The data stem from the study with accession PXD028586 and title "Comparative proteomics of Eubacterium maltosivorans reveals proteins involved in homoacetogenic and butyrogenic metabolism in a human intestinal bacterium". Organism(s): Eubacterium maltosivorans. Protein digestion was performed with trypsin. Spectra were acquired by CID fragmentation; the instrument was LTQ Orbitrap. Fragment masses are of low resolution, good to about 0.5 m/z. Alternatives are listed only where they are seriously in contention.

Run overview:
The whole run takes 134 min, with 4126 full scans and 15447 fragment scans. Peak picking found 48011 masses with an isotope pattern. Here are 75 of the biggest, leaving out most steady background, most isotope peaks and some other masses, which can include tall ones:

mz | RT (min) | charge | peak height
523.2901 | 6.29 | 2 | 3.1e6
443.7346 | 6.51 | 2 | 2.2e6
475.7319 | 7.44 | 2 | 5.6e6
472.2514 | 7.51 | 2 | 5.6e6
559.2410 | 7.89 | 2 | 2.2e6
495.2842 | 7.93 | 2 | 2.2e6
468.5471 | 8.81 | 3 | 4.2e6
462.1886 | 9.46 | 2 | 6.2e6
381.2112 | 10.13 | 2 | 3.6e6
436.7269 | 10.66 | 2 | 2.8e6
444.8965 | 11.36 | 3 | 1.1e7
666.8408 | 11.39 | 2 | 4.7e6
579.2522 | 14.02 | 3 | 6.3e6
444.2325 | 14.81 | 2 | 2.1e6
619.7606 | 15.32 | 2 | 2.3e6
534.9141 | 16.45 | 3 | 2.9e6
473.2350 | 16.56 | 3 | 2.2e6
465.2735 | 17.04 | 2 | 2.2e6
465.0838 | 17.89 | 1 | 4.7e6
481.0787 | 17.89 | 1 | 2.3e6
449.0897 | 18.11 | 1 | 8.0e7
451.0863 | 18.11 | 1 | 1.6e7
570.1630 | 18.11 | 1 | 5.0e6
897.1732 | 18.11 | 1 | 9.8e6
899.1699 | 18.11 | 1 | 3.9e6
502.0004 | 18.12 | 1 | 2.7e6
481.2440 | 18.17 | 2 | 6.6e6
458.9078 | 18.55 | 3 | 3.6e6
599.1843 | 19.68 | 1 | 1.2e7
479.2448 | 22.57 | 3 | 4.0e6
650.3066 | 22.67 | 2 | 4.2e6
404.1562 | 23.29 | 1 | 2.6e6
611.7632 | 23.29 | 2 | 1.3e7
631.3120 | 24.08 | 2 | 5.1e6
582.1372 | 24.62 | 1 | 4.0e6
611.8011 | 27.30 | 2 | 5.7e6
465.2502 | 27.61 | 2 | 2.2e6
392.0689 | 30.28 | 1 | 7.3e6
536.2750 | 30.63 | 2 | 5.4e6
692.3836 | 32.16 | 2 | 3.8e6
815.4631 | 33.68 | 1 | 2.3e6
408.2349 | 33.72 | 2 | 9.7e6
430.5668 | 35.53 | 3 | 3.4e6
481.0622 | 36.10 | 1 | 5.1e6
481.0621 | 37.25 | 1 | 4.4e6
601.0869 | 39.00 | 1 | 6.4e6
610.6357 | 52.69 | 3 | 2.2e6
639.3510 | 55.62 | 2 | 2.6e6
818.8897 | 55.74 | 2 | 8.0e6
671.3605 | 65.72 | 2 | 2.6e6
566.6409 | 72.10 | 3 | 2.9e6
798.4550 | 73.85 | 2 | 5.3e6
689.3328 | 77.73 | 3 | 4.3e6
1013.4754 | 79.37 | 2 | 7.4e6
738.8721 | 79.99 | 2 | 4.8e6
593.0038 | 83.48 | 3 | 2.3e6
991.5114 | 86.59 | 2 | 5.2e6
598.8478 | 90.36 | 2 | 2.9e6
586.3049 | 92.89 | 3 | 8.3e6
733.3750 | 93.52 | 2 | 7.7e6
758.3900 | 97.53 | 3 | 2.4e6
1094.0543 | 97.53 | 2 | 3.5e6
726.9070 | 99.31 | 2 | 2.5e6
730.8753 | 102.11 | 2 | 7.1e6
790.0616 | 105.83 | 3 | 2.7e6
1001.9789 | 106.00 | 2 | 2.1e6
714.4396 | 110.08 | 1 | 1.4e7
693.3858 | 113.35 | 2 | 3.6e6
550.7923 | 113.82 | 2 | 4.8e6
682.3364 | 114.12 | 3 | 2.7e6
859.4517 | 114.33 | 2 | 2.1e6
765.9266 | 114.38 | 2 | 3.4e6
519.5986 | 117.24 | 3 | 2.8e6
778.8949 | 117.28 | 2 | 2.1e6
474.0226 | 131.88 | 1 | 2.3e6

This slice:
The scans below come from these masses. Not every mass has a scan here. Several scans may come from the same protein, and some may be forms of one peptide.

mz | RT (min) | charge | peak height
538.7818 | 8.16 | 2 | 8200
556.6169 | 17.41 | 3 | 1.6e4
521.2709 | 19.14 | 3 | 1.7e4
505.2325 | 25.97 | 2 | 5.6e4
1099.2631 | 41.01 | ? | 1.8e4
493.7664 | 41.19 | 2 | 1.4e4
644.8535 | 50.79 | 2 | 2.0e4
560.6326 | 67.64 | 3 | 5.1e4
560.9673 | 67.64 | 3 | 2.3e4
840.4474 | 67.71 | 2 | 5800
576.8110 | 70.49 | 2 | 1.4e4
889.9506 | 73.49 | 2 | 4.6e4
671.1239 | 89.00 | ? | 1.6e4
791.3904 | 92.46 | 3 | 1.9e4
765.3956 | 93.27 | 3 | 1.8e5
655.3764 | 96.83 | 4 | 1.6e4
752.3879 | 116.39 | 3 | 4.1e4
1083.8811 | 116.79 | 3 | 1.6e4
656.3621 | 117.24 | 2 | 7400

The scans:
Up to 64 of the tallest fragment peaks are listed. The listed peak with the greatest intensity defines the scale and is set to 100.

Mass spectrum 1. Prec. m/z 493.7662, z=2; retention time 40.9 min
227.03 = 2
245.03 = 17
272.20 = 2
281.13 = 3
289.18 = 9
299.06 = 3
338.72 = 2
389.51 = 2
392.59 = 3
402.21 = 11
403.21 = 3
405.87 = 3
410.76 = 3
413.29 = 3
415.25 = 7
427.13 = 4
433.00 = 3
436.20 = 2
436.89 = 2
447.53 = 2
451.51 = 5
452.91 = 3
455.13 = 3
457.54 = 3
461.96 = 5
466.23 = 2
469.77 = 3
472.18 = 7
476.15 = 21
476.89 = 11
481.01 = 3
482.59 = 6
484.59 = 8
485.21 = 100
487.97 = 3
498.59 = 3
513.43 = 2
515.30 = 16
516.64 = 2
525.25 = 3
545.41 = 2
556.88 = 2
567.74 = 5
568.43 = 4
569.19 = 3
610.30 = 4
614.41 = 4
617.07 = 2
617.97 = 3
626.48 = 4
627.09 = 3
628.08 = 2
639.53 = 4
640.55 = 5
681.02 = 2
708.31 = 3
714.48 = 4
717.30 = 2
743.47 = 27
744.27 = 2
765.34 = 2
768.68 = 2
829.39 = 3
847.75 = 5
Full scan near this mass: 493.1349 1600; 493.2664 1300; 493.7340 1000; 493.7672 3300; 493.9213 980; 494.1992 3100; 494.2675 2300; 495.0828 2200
Best candidate: QDDILLNR [99%]
Protein: Uncharacterized protein (CPZ25_017540, A0A4P9CDN0)
Annotation: 227.03 b2-NH3; 289.18 y2; 402.21 y3; 403.21 y3 isotope; 455.13 b4-NH3; 472.18 b4; 485.21 parent-H2O²⁺; 515.30 y4; 743.47 y6; 744.27 y6 isotope

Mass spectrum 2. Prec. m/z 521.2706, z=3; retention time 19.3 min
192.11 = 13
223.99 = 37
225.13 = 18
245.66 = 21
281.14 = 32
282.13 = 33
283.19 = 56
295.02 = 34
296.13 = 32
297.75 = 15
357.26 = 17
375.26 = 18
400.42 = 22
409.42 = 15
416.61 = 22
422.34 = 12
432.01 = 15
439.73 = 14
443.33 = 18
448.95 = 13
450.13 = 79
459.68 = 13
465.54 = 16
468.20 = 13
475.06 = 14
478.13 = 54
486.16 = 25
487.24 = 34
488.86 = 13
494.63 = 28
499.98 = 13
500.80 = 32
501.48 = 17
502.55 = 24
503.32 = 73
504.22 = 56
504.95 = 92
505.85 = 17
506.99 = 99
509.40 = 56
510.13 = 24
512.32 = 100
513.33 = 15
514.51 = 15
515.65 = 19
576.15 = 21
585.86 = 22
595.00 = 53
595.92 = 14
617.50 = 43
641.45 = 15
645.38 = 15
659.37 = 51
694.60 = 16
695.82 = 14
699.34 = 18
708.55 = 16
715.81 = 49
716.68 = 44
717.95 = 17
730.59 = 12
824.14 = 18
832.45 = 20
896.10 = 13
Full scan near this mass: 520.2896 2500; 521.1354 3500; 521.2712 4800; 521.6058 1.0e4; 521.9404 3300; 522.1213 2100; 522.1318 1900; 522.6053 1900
Best candidate: MNKSEELINRAEK [99%]
Protein: Acetylornithine aminotransferase (argD, A0A4P9C4Y5)
Annotation: 282.13 y7³⁺; 416.61 b7²⁺; 422.34 y7²⁺; 487.24 y8²⁺; 503.32 y4; 595.00 y10²⁺; 617.50 y5; 708.55 b12²⁺; 715.81 y12²⁺; 730.59 y6; 832.45 b7

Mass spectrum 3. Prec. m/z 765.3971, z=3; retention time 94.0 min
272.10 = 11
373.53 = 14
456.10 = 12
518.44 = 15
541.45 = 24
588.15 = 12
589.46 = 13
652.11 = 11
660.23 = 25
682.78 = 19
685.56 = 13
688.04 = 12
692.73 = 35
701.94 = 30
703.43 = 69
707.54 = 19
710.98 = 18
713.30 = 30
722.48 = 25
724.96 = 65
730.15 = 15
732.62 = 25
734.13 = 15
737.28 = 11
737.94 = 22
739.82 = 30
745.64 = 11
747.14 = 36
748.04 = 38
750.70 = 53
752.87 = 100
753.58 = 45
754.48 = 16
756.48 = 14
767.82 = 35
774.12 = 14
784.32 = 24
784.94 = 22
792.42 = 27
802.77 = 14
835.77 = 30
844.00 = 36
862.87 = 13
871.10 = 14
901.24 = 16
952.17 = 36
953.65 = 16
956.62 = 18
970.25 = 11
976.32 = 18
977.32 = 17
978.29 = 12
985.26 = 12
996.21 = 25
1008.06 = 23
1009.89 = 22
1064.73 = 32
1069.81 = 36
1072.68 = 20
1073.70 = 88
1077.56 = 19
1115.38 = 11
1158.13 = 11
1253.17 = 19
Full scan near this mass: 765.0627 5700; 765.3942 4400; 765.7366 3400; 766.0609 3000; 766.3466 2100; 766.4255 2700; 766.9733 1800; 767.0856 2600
Best candidate: AVTTGVNASEKVYEALAKEGGAQ isolated at M+1 [35%]
Protein: Ion-translocating oxidoreductase complex subunit G (rnfG, A0A4P9C5Q7), if the peptide is right
Annotation: 272.10 b3; 660.23 y7; 682.78 y13²⁺; 692.73 b21³⁺; 747.14 y14²⁺; 756.48 y8-NH3; 784.32 b9-NH3; 844.00 b17-H2O²⁺; 1009.89 b20²⁺

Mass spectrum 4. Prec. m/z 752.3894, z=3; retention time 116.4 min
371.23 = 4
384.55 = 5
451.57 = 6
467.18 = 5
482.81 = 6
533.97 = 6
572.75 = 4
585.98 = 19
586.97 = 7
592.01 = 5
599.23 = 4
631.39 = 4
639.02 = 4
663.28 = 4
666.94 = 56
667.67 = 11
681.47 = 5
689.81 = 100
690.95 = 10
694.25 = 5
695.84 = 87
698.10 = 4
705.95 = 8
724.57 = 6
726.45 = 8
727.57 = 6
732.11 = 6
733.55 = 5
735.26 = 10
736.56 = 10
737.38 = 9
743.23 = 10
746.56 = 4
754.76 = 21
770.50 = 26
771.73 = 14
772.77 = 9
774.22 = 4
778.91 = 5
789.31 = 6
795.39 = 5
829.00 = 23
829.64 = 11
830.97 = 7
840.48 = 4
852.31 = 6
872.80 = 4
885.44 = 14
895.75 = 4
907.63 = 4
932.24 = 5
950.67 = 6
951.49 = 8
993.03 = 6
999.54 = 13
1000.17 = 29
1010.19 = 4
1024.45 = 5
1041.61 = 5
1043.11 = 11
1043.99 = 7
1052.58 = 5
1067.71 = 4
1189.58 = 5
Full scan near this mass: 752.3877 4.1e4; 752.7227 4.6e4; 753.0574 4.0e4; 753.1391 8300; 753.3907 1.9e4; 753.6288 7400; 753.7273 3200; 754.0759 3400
Best candidate: GLSPMLPGISHVPFNDFDALK [90%]
Protein: Acetylornithine aminotransferase (argD, A0A4P9C4Y5)
Annotation: 599.23 b6; 666.94 y18³⁺; 689.81 y19-H2O³⁺; 695.84 y12²⁺ or y19³⁺; 735.26 b8-H2O; 743.23 y13-H2O²⁺ or y13-NH3²⁺; 829.00 y15²⁺; 885.44 y16²⁺; 999.54 y18²⁺; 1043.11 y19²⁺; 1189.58 b12

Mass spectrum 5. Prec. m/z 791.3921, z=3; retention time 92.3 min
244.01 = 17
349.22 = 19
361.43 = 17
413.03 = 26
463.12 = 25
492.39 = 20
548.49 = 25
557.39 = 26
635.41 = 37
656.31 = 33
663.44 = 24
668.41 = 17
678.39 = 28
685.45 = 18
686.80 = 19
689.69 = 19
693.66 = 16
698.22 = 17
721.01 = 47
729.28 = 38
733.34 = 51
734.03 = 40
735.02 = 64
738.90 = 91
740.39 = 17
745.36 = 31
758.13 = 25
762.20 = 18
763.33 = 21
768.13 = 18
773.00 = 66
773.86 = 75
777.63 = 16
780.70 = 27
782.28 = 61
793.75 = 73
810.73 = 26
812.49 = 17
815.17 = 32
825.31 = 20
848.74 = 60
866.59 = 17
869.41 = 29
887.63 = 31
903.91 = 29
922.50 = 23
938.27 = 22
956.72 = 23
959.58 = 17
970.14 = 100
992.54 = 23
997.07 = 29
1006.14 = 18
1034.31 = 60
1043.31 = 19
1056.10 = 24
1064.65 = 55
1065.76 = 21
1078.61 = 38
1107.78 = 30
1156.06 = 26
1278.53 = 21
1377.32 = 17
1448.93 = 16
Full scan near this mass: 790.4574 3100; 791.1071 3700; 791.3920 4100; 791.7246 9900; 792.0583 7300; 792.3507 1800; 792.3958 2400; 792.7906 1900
Best candidate: unassigned

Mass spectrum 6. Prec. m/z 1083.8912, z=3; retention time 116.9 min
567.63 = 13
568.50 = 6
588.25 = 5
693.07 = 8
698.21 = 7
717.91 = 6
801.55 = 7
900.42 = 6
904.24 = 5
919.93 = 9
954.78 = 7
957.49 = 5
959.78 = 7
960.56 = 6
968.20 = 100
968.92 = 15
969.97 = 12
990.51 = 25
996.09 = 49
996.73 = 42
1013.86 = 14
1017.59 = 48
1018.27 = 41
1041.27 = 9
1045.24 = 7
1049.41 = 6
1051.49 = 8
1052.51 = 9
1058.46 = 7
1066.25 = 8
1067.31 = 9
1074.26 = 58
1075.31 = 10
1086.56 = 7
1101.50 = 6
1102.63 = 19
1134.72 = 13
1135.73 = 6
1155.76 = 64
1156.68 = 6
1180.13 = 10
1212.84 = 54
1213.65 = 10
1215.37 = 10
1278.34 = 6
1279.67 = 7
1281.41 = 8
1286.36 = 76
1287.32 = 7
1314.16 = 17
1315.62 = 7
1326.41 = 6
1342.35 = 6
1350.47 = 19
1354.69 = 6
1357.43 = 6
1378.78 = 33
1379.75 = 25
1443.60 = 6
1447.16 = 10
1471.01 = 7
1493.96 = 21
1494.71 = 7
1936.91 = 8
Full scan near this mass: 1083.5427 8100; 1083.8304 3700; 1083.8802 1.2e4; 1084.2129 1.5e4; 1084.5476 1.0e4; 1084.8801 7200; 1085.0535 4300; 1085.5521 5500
Best candidate: unassigned

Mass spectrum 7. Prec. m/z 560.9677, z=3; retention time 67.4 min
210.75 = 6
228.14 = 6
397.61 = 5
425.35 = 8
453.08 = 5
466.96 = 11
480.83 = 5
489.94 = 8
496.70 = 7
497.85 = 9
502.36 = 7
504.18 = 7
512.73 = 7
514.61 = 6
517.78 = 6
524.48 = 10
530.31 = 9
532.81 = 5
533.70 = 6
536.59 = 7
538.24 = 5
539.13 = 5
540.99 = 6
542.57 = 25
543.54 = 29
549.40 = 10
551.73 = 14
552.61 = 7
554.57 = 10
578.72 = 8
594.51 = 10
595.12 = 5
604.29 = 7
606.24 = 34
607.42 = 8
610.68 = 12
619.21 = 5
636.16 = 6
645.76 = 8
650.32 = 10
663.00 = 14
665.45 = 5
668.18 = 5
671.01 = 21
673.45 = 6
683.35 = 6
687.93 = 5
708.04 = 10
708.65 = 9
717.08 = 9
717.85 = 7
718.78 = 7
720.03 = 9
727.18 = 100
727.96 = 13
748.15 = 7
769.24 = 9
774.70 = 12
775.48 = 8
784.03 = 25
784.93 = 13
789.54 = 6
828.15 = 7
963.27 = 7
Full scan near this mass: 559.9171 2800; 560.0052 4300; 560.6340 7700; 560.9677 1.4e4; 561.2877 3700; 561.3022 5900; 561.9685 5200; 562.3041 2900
Best candidate: LNELYDNKLTLDTK isolated at M+1 [70%] / LNELYDN(+0.98)KLTLDTK [15%]
The extra dalton could be deamidation or an isotope peak.
Protein: ATPase (CPZ25_004460, A0A4V1GLQ5)
Annotation for the leading candidate: 228.14 b2; 466.96 y8²⁺; 524.48 y9²⁺; 543.54 b9-H2O²⁺; 606.24 y10²⁺; 650.32 b11-H2O²⁺; 708.04 b12-H2O²⁺; 717.08 b12²⁺; 727.18 y12²⁺; 784.03 y13²⁺

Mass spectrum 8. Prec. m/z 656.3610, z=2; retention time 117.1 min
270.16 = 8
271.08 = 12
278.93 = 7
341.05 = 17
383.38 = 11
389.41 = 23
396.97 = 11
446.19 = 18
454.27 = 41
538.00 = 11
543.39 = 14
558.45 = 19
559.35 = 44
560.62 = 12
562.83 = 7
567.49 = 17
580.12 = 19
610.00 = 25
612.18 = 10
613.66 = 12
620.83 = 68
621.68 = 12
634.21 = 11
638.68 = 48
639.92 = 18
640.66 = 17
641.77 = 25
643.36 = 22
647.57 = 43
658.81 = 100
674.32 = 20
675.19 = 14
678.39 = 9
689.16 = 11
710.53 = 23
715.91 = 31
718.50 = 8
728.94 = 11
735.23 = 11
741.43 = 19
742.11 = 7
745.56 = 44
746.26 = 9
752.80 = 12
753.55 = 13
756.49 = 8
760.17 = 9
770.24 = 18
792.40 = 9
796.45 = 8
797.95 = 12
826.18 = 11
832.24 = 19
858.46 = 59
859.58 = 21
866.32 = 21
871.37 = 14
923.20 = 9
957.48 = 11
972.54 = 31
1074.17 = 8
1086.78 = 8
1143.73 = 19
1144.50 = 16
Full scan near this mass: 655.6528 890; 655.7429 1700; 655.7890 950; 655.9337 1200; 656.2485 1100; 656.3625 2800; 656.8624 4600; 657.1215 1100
Best candidate: APGDILADLGLEK [99%]
Protein: ATPase (CPZ25_004460, A0A4V1GLQ5)
Annotation: 341.05 b4; 389.41 y3; 446.19 y4; 454.27 b5; 559.35 y5; 567.49 b6; 620.83 y12²⁺; 647.57 parent-H2O²⁺; 674.32 y6; 745.56 y7; 753.55 b8; 858.46 y8; 859.58 y8 isotope; 866.32 b9; 1086.78 y10; 1143.73 y11

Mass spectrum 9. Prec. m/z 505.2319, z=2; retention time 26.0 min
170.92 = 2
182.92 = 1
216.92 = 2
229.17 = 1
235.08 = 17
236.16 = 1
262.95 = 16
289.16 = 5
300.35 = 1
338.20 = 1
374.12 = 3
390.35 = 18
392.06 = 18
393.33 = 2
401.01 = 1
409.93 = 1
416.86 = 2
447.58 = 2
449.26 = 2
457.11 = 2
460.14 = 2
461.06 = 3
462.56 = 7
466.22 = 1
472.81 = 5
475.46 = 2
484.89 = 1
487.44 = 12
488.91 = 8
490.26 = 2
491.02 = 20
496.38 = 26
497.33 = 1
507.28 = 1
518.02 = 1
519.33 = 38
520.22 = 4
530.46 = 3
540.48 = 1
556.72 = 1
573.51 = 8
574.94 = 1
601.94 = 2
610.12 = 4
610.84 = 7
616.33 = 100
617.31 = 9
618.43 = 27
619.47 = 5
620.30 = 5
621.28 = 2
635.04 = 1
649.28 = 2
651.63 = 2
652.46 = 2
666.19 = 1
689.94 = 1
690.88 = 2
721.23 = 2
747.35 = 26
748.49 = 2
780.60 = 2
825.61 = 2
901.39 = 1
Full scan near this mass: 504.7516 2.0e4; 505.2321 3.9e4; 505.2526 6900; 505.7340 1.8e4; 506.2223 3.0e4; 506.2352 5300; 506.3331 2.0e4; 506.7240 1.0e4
Best candidate: DFEVETNR [99%]
Protein: ATPase (CPZ25_004460, A0A4V1GLQ5)
Annotation: 235.08 a2; 262.95 b2; 289.16 y2; 374.12 b3-H2O; 390.35 y3; 392.06 b3; 491.02 b4; 496.38 parent-H2O²⁺; 519.33 y4; 520.22 y4 isotope; 618.43 y5; 619.47 y5 isotope; 620.30 b5; 621.28 b5 isotope; 721.23 b6; 747.35 y6; 748.49 y6 isotope

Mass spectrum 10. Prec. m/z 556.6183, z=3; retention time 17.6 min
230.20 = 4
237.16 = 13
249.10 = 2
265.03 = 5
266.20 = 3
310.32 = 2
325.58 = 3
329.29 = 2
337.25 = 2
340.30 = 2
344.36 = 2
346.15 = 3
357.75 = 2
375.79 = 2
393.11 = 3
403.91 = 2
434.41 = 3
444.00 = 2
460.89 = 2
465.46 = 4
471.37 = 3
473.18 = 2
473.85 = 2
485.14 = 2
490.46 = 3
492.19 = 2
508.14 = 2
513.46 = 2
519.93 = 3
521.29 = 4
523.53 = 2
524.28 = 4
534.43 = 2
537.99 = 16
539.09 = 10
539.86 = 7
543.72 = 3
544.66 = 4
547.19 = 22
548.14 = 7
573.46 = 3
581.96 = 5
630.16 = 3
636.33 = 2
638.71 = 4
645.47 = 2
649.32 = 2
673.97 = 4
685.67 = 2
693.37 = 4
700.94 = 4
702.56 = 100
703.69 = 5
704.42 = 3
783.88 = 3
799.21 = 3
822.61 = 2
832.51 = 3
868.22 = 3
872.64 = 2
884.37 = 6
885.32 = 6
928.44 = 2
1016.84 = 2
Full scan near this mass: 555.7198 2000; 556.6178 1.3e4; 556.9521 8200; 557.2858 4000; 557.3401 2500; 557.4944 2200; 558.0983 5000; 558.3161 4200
Best candidate: TYGAITATGQEKYHK [99%]
Protein: Acetylornithine aminotransferase (argD, A0A4P9C4Y5)
Annotation: 237.16 a2; 265.03 b2; 393.11 b4; 547.19 b11²⁺; 581.96 y10²⁺; 673.97 y12²⁺; 702.56 y13²⁺; 704.42 y5; 783.88 y14²⁺; 832.51 y6

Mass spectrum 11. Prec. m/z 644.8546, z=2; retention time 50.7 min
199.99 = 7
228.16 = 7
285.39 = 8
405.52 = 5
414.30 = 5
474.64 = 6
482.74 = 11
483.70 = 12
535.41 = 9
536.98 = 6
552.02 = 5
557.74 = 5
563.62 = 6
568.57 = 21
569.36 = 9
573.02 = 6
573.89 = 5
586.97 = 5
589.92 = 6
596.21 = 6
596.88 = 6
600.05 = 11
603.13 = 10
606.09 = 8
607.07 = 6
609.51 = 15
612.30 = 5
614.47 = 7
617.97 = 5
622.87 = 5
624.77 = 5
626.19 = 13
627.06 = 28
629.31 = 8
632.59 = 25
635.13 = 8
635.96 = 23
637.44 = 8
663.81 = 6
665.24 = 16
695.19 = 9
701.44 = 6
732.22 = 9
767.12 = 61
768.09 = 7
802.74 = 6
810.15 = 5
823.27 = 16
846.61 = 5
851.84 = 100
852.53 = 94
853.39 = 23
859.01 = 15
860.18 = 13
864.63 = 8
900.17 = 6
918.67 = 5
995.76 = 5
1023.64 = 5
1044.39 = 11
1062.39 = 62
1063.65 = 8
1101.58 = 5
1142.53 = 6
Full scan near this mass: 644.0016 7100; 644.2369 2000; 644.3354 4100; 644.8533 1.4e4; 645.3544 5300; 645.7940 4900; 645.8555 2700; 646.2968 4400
Best candidate: IISENETLLEK [90%]
Protein: ATPase (CPZ25_004460, A0A4V1GLQ5)
Annotation: 603.13 y5; 635.96 parent-H2O²⁺; 732.22 y6; 900.17 b8; 1044.39 y9-H2O; 1062.39 y9; 1142.53 b10

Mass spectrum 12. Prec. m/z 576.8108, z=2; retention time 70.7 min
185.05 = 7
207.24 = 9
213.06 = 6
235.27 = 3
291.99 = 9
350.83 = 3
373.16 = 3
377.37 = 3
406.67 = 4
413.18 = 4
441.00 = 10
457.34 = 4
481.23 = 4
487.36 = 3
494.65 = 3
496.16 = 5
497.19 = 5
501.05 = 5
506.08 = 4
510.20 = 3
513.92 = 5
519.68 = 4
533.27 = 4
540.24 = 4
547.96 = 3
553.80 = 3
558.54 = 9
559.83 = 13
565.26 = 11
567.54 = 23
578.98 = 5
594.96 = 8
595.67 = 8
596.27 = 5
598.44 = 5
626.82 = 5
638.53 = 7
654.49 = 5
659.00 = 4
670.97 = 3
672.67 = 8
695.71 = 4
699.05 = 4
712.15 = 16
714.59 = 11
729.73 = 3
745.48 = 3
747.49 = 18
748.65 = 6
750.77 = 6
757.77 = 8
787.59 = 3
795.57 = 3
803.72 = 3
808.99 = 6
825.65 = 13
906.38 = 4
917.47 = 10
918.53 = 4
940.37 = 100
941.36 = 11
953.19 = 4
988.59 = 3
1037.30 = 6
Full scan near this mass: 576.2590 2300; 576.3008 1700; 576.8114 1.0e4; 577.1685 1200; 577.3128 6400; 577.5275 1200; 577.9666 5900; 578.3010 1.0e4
Best candidate: IVDIDSYVTK [90%]
Protein: Electron transport complex protein RnfC (CPZ25_010660, A0A4P9C8F2)
Annotation: 185.05 a2; 213.06 b2; 441.00 b4; 510.20 y4; 567.54 parent-H2O²⁺; 712.15 y6; 825.65 y7; 940.37 y8; 941.36 y8 isotope

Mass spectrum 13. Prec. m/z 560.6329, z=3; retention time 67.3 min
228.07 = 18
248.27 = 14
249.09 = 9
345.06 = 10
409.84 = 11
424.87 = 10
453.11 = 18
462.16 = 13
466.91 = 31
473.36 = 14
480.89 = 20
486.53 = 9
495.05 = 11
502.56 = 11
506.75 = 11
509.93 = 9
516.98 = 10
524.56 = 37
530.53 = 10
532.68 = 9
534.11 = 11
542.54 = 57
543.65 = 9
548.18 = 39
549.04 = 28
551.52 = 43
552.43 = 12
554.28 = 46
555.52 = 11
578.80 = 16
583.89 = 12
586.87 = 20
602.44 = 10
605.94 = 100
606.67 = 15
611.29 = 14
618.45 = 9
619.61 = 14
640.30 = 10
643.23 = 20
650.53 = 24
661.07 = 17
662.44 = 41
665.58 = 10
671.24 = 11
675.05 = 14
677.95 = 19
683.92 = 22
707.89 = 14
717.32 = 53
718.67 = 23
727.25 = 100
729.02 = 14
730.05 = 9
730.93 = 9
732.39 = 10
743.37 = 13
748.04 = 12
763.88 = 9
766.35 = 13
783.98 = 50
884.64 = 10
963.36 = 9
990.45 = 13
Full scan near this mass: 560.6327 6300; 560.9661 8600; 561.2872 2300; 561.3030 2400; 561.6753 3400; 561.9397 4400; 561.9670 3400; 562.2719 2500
Best candidate: LNELYDNKLTLDTK [99%]
Protein: ATPase (CPZ25_004460, A0A4V1GLQ5)
Annotation: 228.07 b2; 248.27 y2; 409.84 y7²⁺; 466.91 y8²⁺; 524.56 y9²⁺; 605.94 y10²⁺; 662.44 y11²⁺; 717.32 b12²⁺; 727.25 y12²⁺; 783.98 y13²⁺; 990.45 b8

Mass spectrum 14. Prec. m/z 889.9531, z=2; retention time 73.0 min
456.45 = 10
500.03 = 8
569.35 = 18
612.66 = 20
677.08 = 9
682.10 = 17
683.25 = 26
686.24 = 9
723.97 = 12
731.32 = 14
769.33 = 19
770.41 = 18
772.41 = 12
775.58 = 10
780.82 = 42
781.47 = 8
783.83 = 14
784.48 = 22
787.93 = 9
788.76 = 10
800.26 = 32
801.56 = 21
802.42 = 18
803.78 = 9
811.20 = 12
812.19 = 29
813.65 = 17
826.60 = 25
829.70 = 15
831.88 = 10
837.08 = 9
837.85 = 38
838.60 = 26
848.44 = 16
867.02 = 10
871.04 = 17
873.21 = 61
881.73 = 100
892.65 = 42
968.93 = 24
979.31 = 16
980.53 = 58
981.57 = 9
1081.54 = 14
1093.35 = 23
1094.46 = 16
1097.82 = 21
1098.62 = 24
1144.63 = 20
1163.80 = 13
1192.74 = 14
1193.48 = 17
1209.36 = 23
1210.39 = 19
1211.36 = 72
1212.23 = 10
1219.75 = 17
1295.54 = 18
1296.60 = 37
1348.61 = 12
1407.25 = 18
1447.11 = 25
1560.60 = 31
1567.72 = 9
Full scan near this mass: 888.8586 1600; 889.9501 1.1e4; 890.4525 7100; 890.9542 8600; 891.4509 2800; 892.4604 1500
Best candidate: LVAAESDNPAEIHVLNS [99%]
Protein: Glucose-1-phosphate adenylyltransferase (glgC, A0A4P9C7X1)
Annotation: 456.45 a5; 569.35 y5; 780.82 b15²⁺; 837.85 b16²⁺; 1097.82 b11; 1192.74 b12-H2O; 1447.11 b14

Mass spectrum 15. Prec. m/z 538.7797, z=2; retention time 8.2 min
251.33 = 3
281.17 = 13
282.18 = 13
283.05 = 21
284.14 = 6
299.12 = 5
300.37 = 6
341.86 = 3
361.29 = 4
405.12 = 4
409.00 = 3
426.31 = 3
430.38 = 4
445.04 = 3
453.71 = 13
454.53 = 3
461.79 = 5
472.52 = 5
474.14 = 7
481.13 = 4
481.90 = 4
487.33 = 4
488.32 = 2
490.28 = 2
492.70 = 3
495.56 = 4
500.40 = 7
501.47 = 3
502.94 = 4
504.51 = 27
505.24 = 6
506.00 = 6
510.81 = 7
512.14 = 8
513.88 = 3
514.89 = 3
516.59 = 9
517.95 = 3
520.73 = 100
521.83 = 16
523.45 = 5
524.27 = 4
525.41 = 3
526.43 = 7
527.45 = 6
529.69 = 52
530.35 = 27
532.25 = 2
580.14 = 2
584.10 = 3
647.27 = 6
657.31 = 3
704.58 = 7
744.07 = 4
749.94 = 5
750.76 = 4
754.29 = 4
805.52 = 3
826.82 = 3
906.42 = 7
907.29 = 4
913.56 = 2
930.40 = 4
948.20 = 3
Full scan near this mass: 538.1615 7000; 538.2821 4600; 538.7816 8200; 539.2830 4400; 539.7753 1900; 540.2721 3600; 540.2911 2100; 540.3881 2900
Best candidate: AVTTGVNASEK [98%]
Protein: Ion-translocating oxidoreductase complex subunit G (rnfG, A0A4P9C5Q7)
Annotation: 430.38 b5; 453.71 y9²⁺; 529.69 parent-H2O²⁺; 704.58 y7; 805.52 y8; 913.56 b10-NH3; 930.40 b10

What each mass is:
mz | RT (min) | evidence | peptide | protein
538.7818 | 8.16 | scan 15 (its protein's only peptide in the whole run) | AVTTGVNASEK | rnfG (rests on one peptide)
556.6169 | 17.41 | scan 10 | TYGAITATGQEKYHK | argD
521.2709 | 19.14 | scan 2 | MNKSEELINRAEK | argD
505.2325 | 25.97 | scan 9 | DFEVETNR | ATPase (A0A4V1GLQ5)
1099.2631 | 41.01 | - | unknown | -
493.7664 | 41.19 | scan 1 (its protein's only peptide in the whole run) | QDDILLNR | Uncharacterized protein (A0A4P9CDN0) (rests on one peptide)
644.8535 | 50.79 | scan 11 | IISENETLLEK | ATPase (A0A4V1GLQ5)
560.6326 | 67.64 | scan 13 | LNELYDNKLTLDTK | ATPase (A0A4V1GLQ5)
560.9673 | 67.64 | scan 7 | LNELYDNKLTLDTK isolated at M+1 (uncertain) | ATPase (A0A4V1GLQ5)
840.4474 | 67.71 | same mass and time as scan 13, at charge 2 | LNELYDNKLTLDTK | ATPase (A0A4V1GLQ5)
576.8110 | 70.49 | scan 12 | IVDIDSYVTK | Electron transport complex protein RnfC (A0A4P9C8F2)
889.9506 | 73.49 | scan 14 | LVAAESDNPAEIHVLNS | glgC
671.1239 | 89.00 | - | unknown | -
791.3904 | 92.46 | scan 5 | unknown | -
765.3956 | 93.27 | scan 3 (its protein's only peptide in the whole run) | AVTTGVNASEKVYEALAKEGGAQ isolated at M+1 (only a guess) | rnfG, if the peptide is right (rests on one peptide)
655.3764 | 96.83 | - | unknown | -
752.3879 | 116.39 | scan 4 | GLSPMLPGISHVPFNDFDALK | argD
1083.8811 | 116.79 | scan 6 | unknown | -
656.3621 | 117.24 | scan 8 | APGDILADLGLEK | ATPase (A0A4V1GLQ5)

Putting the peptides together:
- Scans 2, 4 and 10: 3 peptides of Acetylornithine aminotransferase (argD, A0A4P9C4Y5). These scans cover residues 1-13 and 143-178 of its 394 residues.
- Scans 7, 8, 9, 11 and 13: 4 peptides of ATPase (CPZ25_004460, A0A4V1GLQ5). These scans cover residues 82-95, 207-214, 234-246 and 252-262 of its 655 residues.